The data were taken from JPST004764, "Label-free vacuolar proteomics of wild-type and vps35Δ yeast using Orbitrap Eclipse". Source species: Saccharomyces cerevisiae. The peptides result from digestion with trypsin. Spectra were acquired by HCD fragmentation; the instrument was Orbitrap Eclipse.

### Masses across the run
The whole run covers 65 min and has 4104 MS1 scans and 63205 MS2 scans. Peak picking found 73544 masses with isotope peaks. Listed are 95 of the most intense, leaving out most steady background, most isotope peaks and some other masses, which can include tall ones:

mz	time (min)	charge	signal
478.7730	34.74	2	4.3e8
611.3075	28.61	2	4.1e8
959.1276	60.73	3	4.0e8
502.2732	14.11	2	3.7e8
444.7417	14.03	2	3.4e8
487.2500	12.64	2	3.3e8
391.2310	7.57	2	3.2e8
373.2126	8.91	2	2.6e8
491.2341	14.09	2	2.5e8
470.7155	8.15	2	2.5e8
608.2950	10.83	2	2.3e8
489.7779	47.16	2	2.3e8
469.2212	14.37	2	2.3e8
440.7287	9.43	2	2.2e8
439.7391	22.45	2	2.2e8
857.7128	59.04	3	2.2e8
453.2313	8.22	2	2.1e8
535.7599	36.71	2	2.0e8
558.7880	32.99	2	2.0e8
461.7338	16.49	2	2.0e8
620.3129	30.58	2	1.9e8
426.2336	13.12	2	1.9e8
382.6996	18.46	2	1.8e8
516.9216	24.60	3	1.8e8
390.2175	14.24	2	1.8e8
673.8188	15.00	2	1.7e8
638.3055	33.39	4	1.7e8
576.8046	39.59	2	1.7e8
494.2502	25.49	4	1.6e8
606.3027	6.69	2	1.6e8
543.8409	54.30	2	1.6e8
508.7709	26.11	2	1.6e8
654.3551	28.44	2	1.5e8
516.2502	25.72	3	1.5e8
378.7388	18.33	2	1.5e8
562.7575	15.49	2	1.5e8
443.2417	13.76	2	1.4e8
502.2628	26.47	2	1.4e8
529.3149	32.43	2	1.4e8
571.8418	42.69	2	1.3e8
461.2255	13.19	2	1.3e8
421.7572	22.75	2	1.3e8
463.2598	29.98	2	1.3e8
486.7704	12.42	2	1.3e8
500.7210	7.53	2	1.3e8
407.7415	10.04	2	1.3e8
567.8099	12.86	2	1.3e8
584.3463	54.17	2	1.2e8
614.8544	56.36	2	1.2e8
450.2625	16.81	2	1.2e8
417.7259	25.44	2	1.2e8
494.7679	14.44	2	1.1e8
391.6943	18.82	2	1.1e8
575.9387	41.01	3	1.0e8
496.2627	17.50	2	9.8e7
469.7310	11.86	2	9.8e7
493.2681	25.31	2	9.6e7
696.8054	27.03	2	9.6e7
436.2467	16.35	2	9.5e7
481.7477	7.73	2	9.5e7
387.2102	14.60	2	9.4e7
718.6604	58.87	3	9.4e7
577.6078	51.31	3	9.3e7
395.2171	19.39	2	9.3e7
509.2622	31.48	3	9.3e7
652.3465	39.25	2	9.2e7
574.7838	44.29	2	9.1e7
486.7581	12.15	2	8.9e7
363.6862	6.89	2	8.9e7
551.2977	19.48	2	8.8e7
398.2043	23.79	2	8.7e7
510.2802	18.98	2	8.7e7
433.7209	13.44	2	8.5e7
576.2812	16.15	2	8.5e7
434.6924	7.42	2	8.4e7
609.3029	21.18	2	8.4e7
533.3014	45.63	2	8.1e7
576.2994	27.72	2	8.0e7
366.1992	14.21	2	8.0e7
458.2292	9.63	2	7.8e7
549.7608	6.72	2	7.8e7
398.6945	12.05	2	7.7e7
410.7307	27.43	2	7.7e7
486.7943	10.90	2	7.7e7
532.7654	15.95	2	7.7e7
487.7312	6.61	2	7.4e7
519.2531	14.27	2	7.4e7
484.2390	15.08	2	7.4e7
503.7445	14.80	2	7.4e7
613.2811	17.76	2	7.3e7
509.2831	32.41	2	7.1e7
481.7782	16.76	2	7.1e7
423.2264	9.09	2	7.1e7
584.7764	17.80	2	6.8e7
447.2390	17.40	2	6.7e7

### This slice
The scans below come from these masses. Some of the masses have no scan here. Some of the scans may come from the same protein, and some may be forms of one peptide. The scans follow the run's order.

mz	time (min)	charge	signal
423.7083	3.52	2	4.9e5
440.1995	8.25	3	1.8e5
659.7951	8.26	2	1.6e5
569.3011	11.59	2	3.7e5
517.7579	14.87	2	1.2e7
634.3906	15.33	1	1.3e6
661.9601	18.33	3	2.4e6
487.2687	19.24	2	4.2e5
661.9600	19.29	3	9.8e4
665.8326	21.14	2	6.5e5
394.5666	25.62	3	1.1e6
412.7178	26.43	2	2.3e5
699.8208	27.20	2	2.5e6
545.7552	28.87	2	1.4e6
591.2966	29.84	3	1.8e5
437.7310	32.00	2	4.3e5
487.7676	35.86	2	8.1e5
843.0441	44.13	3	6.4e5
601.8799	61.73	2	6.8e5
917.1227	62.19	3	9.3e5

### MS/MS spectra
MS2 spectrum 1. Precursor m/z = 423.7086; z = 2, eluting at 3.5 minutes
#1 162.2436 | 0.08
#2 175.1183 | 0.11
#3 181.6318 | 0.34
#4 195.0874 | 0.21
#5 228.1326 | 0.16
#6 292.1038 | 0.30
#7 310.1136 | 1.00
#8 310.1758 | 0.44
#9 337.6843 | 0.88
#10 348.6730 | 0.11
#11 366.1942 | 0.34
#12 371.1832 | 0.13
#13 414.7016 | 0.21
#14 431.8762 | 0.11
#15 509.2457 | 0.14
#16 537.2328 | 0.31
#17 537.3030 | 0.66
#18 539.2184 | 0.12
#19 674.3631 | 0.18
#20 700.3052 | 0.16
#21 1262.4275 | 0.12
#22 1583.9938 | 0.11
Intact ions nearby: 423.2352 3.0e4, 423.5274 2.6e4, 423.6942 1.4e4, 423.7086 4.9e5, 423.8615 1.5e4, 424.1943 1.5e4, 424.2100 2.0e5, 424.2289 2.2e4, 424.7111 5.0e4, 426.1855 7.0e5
Labelled peaks: 195.09 is GH internal, 228.13 is LN internal, 292.10 is b3-H2O, 310.11 is b3, 310.18 is y2, 337.68 is y5++, 366.19 is y6++, 414.70 is p-H2O++, 537.30 is y4, 674.36 is y5, 700.31 is b6
Peptide: DGHLNYK - 99%

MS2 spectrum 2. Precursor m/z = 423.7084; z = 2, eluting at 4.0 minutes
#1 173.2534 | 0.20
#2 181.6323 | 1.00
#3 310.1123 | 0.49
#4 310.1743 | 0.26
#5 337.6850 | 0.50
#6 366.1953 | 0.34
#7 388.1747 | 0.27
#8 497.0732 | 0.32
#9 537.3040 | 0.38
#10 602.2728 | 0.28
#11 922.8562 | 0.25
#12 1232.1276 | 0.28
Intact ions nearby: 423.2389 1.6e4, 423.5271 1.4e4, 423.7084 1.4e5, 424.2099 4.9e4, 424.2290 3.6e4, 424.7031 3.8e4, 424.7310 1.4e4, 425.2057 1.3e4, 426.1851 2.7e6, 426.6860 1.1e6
The same precursor as scan 1 and at about the same time. The peaks in common include scan 1's b3, y2, y4, y5++ and y6++.
Labelled peaks: 310.11 is b3, 310.17 is y2, 337.69 is y5++, 366.20 is y6++, 537.30 is y4
Peptide: DGHLNYK - 99%

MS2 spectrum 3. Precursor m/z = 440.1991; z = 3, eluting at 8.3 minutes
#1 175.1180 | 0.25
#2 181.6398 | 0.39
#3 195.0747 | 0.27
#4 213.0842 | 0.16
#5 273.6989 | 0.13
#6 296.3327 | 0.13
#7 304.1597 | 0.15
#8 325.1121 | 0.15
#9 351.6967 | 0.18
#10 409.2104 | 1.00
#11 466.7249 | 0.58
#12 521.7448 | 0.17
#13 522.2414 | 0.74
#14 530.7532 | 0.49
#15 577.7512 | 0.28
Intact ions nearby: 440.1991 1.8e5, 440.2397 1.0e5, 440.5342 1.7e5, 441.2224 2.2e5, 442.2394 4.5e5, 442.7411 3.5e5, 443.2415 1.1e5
Labelled peaks: 175.12 is y1, 304.16 is y2, 351.70 is y5++, 409.21 is y6++, 466.72 is y7++, 521.74 is y8-H2O++, 522.24 is y8-NH3++, 530.75 is y8++
Peptide: EEQDDRELER - 99%

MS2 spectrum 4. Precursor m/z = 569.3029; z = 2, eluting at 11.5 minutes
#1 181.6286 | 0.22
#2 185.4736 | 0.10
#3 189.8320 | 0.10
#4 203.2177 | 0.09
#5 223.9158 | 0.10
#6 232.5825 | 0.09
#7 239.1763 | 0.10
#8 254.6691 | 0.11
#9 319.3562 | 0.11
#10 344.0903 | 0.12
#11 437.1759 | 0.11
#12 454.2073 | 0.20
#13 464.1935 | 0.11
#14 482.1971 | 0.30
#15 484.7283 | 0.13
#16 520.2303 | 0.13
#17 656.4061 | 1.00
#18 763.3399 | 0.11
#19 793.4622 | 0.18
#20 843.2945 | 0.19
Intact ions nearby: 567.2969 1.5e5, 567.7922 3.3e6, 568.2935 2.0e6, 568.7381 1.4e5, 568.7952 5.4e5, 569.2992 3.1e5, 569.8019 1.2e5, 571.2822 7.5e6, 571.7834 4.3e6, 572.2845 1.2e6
Labelled peaks: 454.21 is a5, 464.19 is b5-H2O, 482.20 is b5, 656.41 is y6, 793.46 is y7
Peptide: TGGEHPAIISR - 60%

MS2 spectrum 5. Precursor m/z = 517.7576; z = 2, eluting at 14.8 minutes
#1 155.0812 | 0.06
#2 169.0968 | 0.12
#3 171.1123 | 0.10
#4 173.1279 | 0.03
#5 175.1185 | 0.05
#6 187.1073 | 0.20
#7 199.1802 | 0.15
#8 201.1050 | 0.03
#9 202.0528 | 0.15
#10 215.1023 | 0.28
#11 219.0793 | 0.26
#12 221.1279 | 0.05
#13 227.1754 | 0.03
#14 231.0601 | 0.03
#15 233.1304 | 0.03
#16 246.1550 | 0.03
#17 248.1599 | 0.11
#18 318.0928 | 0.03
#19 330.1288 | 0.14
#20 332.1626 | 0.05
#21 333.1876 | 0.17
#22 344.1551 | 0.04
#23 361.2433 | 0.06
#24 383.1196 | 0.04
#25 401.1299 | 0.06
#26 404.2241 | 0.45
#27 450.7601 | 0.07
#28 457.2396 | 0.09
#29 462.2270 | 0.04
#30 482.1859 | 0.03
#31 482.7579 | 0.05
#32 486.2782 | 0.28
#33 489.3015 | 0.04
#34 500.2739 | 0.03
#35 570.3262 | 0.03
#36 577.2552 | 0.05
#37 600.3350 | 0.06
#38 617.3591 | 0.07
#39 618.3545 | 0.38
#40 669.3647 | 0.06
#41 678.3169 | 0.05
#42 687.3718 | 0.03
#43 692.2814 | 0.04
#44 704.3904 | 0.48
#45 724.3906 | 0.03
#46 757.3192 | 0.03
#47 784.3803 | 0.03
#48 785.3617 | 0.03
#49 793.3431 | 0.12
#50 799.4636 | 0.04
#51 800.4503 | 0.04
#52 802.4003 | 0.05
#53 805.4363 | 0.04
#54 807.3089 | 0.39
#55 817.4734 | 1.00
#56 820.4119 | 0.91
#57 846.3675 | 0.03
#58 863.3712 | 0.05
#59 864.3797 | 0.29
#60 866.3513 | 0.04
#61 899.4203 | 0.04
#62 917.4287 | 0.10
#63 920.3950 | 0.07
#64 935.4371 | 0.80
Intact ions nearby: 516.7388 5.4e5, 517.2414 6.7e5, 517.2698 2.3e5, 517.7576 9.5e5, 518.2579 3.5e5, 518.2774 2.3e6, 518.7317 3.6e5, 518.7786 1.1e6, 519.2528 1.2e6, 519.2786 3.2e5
Labelled peaks: 175.12 is y1, 187.11 is a2, 215.10 is b2, 231.06 is DD internal, 246.16 is y2, 318.09 is DDS internal, 330.13 is b3, 333.19 is y3, 404.22 is y4, 618.35 is y6, 687.37 is y7-H2O, 802.40 is y8-H2O, 820.41 is y8, 917.43 is y9-H2O, 935.44 is y9
Peptide: VDDSTLASAR - 99%
Apparently also in the isolation window: AM(ox)LSQQITK (2+), giving 219.08 is b2, 248.16 is y2, 332.16 is b3, 361.24 is y3, 489.30 is y4, 617.36 is y5, 704.39 is y6, 817.47 is y7

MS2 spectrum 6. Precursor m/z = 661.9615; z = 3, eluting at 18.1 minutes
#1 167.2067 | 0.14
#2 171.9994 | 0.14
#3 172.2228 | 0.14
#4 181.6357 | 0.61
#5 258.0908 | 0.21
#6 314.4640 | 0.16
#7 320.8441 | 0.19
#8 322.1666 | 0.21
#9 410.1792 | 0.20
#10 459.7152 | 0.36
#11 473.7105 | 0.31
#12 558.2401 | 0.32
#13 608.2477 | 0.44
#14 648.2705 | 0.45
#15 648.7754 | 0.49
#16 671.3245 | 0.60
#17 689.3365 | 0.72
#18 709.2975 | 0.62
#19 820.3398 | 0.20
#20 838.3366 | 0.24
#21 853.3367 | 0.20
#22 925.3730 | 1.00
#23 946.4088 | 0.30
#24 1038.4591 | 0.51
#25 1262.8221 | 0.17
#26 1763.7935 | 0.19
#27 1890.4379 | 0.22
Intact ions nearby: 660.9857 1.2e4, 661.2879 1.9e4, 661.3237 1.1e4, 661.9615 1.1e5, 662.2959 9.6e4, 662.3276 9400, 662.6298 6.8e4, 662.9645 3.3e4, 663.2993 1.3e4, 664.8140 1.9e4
Labelled peaks: 258.09 is PC(cam) internal, 473.71 is b8++, 558.24 is b5-H2O, 608.25 is y6, 648.27 is y12++, 648.78 is y12++ 13C, 671.32 is b6-H2O, 689.34 is b6, 709.30 is y7, 820.34 is y8-H2O, 838.34 is y8, 925.37 is y9, 946.41 is b8, 1038.46 is y10
Peptide: VHDHSIPC(cam)LSETGSDSDK - 90%

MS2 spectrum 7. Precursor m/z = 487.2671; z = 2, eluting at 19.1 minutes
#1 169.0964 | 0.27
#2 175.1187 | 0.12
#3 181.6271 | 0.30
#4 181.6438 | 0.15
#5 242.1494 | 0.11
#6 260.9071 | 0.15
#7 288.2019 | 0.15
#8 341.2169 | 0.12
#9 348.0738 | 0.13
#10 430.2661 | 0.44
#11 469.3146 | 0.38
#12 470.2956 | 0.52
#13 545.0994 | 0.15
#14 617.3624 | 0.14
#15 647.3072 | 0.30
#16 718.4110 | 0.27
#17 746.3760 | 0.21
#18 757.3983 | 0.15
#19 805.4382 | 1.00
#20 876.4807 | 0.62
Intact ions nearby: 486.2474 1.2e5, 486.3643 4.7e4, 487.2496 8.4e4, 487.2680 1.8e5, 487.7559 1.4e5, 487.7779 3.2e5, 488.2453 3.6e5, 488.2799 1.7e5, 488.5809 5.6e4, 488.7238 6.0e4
Labelled peaks: 169.10 is b2, 175.12 is y1, 288.20 is y2, 617.36 is y5, 718.41 is y6, 805.44 is y7, 876.48 is y8
Peptide: PASTSLEIR - 99%

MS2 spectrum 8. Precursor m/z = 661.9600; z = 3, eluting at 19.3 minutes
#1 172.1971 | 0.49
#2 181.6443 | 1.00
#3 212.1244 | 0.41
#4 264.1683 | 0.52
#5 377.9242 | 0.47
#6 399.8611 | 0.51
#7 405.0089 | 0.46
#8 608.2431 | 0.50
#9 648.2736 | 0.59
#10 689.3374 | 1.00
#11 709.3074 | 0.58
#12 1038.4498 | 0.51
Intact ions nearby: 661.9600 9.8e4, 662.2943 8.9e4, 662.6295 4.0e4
The same precursor as scan 6. Shared peaks include scan 6's b6, y6, y7, y10 and y12++.
Labelled peaks: 608.24 is y6, 648.27 is y12++, 689.34 is b6, 709.31 is y7, 1038.45 is y10
Peptide: VHDHSIPC(cam)LSETGSDSDK - 60%

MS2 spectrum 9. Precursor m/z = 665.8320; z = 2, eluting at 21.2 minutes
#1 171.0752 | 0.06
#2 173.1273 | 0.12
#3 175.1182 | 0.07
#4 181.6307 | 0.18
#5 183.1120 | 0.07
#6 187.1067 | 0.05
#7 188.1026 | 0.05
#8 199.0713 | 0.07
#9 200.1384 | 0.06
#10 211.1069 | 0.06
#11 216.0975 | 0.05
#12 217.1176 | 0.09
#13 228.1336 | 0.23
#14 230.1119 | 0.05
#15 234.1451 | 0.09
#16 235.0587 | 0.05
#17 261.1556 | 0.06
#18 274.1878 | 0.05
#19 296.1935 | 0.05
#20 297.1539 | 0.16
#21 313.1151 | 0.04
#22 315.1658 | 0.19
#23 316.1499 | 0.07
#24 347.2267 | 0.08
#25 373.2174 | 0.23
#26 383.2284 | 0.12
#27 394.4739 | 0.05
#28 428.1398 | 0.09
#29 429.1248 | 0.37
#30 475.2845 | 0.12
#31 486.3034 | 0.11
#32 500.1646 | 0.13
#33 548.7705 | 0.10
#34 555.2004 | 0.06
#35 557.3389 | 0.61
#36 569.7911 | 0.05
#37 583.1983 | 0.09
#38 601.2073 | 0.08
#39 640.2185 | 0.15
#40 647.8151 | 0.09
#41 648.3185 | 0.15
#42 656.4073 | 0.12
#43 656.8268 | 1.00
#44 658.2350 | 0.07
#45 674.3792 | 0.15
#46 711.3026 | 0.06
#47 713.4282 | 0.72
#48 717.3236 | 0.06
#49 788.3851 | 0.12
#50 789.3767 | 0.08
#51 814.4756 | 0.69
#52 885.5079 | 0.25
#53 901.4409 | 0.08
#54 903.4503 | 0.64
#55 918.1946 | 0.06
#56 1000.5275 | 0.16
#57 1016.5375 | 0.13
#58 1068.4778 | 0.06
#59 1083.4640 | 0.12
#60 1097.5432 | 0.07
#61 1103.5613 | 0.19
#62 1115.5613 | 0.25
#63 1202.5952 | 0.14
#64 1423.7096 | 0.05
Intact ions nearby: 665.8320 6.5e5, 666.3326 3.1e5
Labelled peaks: 188.10 is a2, 199.07 is b2-NH3, 216.10 is b2, 217.12 is y2, 228.13 is GVA internal, 230.11 is ATG internal, 313.12 is b3-H2O, 373.22 is y3, 428.14 is b4-H2O, 429.12 is b4-NH3, 486.30 is y4, 500.16 is b5-NH3, 548.77 is b11-H2O++, 557.34 is y5, 601.21 is b6-NH3, 656.41 is y6, 656.83 is p-H2O++, 658.24 is b7-NH3, 713.43 is y7, 814.48 is y8, 885.51 is y9, 1000.53 is y10, 1115.56 is y11, 1202.60 is y12
Peptide: QSDDATGVAIRPT - 99%

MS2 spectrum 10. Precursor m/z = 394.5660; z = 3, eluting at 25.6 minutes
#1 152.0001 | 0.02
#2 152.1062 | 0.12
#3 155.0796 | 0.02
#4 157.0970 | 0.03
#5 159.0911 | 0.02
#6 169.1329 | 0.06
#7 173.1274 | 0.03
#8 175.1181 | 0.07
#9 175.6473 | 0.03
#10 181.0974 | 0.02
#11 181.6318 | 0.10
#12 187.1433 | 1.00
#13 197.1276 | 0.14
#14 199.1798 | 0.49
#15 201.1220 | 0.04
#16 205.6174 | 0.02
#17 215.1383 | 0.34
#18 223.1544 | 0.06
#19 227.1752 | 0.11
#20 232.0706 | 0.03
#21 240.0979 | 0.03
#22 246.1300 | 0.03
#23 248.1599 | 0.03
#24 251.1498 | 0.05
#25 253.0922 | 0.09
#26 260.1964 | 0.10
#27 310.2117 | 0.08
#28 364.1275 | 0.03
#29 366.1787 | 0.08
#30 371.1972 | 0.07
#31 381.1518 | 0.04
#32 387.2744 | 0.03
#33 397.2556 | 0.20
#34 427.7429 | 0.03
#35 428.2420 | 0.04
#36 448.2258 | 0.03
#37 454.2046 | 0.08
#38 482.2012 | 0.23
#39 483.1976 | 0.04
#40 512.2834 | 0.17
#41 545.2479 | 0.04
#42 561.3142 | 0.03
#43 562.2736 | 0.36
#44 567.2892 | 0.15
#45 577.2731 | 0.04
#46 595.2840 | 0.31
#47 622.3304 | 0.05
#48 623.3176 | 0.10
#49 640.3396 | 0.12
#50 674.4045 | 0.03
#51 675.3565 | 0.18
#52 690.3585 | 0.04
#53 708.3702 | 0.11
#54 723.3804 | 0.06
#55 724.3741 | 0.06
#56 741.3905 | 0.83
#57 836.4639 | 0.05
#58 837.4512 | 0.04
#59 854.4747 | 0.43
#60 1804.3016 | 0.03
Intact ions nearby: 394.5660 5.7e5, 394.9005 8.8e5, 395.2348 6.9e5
Labelled peaks: 187.14 is a2, 197.13 is b2-H2O, 199.18 is LI-CO internal, 215.14 is b2, 223.15 is HI-CO internal, 227.18 is LI internal, 251.15 is HI internal, 253.09 is DH internal, 260.20 is y2, 310.21 is b3-H2O, 366.18 is DHI internal, 371.20 is y6++, 381.15 is QDH internal, 397.26 is y3, 427.74 is y7++, 482.20 is TQDH internal, 512.28 is y4, 622.33 is y5-H2O, 623.32 is y5-NH3, 640.34 is y5, 723.38 is y6-H2O, 741.39 is y6, 836.46 is y7-H2O, 837.45 is y7-NH3, 854.47 is y7
Peptide: LTLITQDHIK - 99%

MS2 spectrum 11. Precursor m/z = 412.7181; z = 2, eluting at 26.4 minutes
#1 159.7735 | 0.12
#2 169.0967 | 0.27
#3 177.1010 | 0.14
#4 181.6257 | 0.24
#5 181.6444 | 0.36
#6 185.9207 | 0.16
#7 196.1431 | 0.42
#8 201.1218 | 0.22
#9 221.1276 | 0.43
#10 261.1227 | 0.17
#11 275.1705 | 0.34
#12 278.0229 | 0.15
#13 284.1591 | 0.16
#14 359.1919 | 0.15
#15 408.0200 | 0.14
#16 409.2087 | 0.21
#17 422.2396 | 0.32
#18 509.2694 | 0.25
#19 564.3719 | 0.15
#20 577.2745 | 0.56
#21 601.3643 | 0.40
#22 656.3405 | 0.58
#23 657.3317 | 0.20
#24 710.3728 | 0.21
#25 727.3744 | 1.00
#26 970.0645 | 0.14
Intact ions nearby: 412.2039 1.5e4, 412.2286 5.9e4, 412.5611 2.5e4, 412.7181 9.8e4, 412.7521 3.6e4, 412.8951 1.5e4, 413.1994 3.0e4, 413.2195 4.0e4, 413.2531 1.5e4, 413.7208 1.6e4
Labelled peaks: 169.10 is b2, 201.12 is y2-NH3, 275.17 is y3, 422.24 is y4, 509.27 is y5, 656.34 is y6, 727.37 is y7
Peptide: PAFSFGAK - 99%

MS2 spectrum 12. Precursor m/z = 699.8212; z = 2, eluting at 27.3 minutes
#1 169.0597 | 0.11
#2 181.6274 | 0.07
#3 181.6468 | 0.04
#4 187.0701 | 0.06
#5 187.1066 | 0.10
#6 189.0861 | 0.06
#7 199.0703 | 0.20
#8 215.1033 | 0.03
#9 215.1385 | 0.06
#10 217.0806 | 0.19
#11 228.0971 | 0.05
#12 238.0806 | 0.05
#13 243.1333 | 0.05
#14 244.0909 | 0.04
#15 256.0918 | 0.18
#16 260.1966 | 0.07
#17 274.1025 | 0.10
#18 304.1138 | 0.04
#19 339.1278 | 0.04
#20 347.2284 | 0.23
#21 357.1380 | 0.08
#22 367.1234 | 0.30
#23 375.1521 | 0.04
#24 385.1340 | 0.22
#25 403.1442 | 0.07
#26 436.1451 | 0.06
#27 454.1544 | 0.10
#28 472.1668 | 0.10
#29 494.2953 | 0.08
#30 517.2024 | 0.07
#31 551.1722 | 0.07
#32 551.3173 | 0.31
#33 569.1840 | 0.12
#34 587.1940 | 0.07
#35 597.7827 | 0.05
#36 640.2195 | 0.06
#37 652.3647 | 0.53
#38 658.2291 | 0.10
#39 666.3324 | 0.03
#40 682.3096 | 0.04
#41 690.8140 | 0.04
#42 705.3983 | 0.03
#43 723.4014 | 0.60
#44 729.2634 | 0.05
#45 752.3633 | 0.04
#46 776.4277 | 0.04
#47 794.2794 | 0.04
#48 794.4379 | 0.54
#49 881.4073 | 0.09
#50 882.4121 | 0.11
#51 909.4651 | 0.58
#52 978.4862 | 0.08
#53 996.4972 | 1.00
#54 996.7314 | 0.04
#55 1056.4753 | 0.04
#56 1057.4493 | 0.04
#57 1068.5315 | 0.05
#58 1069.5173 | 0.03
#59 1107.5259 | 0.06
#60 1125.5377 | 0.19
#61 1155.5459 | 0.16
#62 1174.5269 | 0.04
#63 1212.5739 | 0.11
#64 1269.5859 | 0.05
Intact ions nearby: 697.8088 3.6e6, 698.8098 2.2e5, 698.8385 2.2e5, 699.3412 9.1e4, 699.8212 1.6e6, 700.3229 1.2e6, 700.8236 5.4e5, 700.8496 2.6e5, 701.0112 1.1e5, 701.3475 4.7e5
Labelled peaks: 169.06 is b2-H2O, 187.07 is b2, 189.09 is SE-CO internal, 199.07 is SE-H2O internal, 217.08 is SE internal, 256.09 is b3-H2O, 260.20 is y2, 274.10 is b3, 304.11 is SES internal, 347.23 is y3, 375.15 is a4, 385.13 is b4-H2O, 403.14 is b4, 472.17 is b5-H2O, 494.30 is y4, 551.32 is y5, 587.19 is b6-H2O, 597.78 is y12-H2O++, 652.36 is y6, 658.23 is b7-H2O, 690.81 is p-H2O++, 723.40 is y7, 729.26 is b8-H2O, 776.43 is y8-H2O, 794.44 is y8, 909.47 is y9, 978.49 is y10-H2O, 996.50 is y10, 1107.53 is y11-H2O, 1125.54 is y11, 1212.57 is y12, 1269.59 is y13
Peptide: EGSESDAATGFSIK - 99%

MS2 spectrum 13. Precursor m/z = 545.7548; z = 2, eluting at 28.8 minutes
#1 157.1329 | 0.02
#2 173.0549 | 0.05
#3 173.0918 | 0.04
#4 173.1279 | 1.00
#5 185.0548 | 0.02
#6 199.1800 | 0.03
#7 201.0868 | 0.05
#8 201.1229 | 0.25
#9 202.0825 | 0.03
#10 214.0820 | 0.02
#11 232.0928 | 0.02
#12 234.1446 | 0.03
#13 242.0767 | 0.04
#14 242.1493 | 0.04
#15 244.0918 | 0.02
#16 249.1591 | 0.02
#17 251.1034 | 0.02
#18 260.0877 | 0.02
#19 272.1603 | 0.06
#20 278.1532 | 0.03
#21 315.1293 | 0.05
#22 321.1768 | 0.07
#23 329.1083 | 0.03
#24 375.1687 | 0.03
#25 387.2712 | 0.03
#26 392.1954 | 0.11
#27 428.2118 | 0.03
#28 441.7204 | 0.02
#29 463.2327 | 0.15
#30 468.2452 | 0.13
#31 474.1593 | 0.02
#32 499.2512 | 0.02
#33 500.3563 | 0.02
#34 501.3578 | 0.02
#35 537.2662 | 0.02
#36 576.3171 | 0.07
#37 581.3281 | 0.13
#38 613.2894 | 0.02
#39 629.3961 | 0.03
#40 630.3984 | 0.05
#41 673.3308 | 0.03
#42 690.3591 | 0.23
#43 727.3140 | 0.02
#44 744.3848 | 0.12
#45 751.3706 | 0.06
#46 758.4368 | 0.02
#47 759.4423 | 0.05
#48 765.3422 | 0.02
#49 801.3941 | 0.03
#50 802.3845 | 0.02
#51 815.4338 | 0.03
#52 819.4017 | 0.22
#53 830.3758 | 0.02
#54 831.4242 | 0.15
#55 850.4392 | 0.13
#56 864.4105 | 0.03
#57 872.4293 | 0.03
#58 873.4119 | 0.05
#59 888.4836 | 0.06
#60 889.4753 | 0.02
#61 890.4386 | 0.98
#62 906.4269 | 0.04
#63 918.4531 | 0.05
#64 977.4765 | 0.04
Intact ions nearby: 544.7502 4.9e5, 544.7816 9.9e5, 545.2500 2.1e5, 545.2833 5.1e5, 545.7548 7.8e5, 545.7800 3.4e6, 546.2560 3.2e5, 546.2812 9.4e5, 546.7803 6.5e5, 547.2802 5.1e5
Labelled peaks: 173.05 is b2, 232.09 is a3, 234.14 is y2, 242.08 is b3-H2O, 260.09 is b3, 321.18 is y3, 329.11 is b4-H2O, 468.25 is y4, 581.33 is y5, 744.38 is y6, 831.42 is y7, 918.45 is y8
Peptide: DGSSYIFSSK - 99%

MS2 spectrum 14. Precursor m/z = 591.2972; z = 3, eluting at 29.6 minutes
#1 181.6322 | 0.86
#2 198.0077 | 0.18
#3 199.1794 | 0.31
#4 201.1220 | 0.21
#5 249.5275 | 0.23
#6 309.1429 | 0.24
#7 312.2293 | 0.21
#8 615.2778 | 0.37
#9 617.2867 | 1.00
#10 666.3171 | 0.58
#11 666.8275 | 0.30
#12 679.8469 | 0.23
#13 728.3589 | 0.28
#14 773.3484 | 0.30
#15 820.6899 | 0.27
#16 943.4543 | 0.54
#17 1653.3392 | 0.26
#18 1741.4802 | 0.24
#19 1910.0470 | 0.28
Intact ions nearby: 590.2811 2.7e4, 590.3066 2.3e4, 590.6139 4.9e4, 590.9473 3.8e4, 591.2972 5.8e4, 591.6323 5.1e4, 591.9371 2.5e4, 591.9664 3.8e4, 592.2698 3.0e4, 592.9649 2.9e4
Labelled peaks: 309.14 is y5++, 615.28 is b5, 617.29 is y5, 728.36 is b6, 943.45 is b8
Peptide: REAEELSQVLPESER - 90%

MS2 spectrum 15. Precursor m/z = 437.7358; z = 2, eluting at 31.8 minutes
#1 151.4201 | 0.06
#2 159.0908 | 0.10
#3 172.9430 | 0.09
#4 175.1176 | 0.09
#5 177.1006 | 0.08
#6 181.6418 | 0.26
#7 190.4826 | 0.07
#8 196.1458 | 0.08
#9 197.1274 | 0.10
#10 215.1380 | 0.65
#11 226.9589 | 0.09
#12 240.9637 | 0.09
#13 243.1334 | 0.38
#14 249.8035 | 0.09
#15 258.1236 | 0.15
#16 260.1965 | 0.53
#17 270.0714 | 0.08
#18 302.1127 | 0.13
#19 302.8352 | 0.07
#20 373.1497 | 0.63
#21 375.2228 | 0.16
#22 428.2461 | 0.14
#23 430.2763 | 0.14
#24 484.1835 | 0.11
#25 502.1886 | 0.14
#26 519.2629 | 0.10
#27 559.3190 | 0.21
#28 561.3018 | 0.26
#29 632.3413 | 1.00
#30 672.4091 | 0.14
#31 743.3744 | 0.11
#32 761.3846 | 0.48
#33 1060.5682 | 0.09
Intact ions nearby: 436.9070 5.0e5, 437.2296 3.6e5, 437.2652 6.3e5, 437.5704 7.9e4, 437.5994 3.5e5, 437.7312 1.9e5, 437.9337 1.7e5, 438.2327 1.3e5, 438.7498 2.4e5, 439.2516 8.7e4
Labelled peaks: 159.09 is imm W, 215.14 is a2, 243.13 is b2, 258.12 is AW internal, 260.20 is y2, 302.11 is WD internal, 373.15 is AWD internal, 375.22 is y3, 502.19 is EAWD internal, 561.30 is y4, 632.34 is y5, 743.37 is y6-H2O, 761.38 is y6
Peptide: LEAWDIK - 99%

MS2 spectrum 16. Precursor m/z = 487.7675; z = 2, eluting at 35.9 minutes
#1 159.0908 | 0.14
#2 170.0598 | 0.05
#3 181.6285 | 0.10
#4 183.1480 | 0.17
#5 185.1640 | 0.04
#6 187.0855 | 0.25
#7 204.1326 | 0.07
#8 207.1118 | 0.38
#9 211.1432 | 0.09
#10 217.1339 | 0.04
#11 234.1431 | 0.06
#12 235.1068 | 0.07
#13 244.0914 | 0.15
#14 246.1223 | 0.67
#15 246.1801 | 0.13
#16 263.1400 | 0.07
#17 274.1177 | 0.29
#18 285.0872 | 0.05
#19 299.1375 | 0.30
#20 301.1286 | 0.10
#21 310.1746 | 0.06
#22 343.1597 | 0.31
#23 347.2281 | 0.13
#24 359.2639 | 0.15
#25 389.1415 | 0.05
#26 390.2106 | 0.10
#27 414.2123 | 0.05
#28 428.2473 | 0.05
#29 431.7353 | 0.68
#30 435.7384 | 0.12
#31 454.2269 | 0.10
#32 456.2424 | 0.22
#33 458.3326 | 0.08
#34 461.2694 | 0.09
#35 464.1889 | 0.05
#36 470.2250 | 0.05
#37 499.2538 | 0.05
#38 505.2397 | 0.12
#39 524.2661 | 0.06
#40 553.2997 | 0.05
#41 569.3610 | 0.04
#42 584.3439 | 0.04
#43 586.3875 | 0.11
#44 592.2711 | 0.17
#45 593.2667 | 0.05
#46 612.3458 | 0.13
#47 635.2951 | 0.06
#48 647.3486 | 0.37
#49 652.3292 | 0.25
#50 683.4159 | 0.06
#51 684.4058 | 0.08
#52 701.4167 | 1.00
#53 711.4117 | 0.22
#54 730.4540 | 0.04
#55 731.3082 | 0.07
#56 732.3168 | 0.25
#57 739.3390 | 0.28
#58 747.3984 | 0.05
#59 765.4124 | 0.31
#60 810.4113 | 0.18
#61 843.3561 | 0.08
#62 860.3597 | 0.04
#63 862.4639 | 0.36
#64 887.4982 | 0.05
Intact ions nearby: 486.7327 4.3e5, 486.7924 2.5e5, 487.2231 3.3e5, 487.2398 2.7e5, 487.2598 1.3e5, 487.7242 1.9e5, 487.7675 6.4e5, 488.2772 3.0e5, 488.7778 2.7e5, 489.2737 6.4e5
Labelled peaks: 159.09 is imm W, 246.12 is a2, 246.18 is y2, 274.12 is b2, 343.16 is DQV internal, 359.26 is y3, 389.14 is b3, 435.74 is y7-NH3++, 456.24 is DQVL internal, 458.33 is y4, 569.36 is y5-NH3, 586.39 is y5, 701.42 is y6, 810.41 is b7-H2O, 887.50 is y7
Peptide: SWDQVLVK - 99%

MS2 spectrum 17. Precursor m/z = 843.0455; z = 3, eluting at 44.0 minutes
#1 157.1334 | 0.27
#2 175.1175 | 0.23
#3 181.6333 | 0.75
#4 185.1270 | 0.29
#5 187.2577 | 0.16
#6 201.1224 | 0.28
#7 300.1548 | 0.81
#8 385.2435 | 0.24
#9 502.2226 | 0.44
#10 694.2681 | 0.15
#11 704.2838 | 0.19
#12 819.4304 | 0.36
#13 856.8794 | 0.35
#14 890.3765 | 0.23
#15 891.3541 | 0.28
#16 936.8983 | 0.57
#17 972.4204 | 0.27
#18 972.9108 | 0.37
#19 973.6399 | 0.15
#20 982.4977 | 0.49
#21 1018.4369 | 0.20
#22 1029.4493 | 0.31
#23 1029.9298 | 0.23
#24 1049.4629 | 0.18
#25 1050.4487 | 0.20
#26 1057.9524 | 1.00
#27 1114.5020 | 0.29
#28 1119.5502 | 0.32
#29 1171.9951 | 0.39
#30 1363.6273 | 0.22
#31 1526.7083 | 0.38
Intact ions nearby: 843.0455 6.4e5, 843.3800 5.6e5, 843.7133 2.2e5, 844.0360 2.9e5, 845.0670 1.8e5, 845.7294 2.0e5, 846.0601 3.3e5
Labelled peaks: 157.13 is a2, 175.12 is y1, 185.13 is b2, 201.12 is SI internal, 300.15 is b3, 819.43 is y7, 856.88 is y13++, 936.90 is y14++, 972.42 is y15++, 982.50 is y8, 1029.45 is y16++, 1057.95 is y17++, 1114.50 is y18++, 1119.55 is y9, 1172.00 is y19++, 1363.63 is y11, 1526.71 is y12
Peptide: IADLGNAC(cam)WYDEHYTNSIQTR - 99%

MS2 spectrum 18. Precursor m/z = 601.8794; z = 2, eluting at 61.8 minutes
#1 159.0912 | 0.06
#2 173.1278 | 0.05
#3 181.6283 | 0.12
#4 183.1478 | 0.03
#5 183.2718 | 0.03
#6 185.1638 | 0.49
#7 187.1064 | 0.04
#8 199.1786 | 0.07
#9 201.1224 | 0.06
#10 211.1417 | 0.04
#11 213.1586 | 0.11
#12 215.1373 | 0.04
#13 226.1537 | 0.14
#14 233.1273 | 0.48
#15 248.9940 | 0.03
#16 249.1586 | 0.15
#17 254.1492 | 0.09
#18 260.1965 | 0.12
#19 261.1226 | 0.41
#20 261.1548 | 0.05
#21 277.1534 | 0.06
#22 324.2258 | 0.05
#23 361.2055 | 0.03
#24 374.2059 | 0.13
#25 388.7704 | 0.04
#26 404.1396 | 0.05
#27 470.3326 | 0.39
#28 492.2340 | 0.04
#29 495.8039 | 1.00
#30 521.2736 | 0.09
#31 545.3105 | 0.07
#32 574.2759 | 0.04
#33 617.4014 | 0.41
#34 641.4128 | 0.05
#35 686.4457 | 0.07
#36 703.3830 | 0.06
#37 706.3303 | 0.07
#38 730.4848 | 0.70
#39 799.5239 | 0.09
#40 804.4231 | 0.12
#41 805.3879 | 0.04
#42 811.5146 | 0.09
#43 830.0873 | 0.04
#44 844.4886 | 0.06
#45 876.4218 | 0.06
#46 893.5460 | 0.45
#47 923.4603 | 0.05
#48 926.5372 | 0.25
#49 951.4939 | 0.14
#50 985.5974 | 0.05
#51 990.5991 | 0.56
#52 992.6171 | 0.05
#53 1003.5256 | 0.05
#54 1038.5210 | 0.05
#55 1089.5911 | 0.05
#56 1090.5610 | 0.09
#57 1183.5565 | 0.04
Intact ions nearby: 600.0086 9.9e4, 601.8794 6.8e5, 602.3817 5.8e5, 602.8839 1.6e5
Labelled peaks: 183.15 is IP-CO internal, 185.16 is a2, 211.14 is IP internal, 213.16 is b2, 233.13 is PY-CO internal, 249.16 is YI-CO internal, 260.20 is y2, 261.12 is PY internal, 277.15 is YI internal, 324.23 is PLL internal, 374.21 is IPY internal, 470.33 is y4, 495.80 is y8++, 521.27 is PYIF internal, 617.40 is y5, 730.48 is y6, 893.55 is y7, 990.60 is y8
Peptide: VIPYIFPLLK - 99%

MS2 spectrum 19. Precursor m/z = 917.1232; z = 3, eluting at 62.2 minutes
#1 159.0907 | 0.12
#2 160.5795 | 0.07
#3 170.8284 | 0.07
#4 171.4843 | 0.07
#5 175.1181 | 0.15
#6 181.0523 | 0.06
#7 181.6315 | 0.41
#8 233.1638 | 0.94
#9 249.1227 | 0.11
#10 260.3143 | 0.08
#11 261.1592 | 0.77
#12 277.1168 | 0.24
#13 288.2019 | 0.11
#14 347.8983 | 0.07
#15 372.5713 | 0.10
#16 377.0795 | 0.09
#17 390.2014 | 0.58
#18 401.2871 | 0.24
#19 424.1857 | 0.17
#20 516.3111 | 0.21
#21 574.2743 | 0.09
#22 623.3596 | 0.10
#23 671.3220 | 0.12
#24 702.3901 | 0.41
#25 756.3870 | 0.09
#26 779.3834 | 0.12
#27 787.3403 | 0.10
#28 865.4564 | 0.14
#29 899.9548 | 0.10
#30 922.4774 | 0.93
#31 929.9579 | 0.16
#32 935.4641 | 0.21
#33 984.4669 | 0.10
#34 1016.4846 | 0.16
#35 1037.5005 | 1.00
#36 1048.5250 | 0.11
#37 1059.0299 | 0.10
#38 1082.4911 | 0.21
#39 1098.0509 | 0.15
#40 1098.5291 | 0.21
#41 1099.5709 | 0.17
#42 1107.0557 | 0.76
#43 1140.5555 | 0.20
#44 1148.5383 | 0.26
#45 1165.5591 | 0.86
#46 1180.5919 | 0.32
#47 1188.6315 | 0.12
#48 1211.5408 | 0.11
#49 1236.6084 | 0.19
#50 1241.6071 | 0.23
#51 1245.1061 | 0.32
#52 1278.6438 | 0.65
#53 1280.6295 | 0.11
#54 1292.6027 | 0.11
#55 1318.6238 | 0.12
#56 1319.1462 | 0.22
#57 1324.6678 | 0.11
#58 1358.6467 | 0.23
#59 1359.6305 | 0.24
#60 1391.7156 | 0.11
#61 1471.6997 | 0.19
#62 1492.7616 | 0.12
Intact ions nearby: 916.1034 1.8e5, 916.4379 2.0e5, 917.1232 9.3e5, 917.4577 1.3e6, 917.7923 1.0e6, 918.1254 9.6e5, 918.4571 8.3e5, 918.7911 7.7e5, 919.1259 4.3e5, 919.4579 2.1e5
Labelled peaks: 159.09 is imm W, 175.12 is y1, 233.16 is a2, 249.12 is FE-CO internal, 261.16 is b2, 277.12 is FE internal, 288.20 is y2, 390.20 is b3, 401.29 is y3, 424.19 is FEF internal, 516.31 is y4, 574.27 is y9-H2O++, 702.39 is y5, 865.46 is y6, 922.48 is y7, 929.96 is y15++, 1037.50 is y8, 1098.05 is y19-H2O++, 1098.53 is y19-NH3++, 1107.06 is y19++, 1148.54 is y9-NH3, 1165.56 is y9, 1180.59 is y20++, 1236.61 is y21-NH3++, 1245.11 is y21++, 1278.64 is y10, 1318.62 is y22++, 1358.65 is b12, 1391.72 is y11, 1471.70 is b13, 1492.76 is y12
Peptide: IFEFPLGSHNDTIIQDGYWDIIR - 99%

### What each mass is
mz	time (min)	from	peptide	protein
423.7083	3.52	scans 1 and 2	DGHLNYK	CWP1
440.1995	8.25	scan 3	EEQDDRELER	SKG1
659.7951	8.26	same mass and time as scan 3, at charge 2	EEQDDRELER	SKG1
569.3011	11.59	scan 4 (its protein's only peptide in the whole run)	TGGEHPAIISR (uncertain)	PRP19, if the peptide is right (rests on one peptide)
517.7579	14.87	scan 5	VDDSTLASAR	ATG22
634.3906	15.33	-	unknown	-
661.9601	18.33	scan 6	VHDHSIPC(cam)LSETGSDSDK	ATG22
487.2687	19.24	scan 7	PASTSLEIR	MPP10
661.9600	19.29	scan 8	VHDHSIPC(cam)LSETGSDSDK (uncertain)	ATG22, if the peptide is right
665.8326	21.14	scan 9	QSDDATGVAIRPT	CWP1
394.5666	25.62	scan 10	LTLITQDHIK	YNL320W
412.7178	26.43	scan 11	PAFSFGAK	NSP1
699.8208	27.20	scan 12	EGSESDAATGFSIK	CWP1
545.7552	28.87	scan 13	DGSSYIFSSK	CWP1
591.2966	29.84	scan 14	REAEELSQVLPESER	ATG22
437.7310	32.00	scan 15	LEAWDIK	YNL320W
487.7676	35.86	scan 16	SWDQVLVK	NSP1
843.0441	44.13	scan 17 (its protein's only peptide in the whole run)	IADLGNAC(cam)WYDEHYTNSIQTR	SKY1 (rests on one peptide)
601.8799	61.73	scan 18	VIPYIFPLLK	YNL320W
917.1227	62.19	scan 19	IFEFPLGSHNDTIIQDGYWDIIR	YNL320W

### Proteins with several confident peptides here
- Scans 1, 2, 9, 12 and 13: 4 peptides of Cell wall protein CWP1 (CWP1, P28319). These scans cover residues 85-105 and 115-137 of its 239 residues.
- Scans 5, 6 and 14: 3 peptides of Autophagy-related protein 22 (ATG22, P25568). These scans cover residues 62-79, 271-280 and 511-525 of its 528 residues. Scan 8 may belong here too.
- Scans 10, 15, 18 and 19: 4 peptides of Uncharacterized membrane protein YNL320W (YNL320W, P42840). These scans cover residues 57-73, 189-198 and 253-275 of its 284 residues.
- Scans 11 and 16: 2 peptides of Nucleoporin NSP1 (NSP1, P14907). These scans cover residues 301-308 and 664-671 of its 823 residues.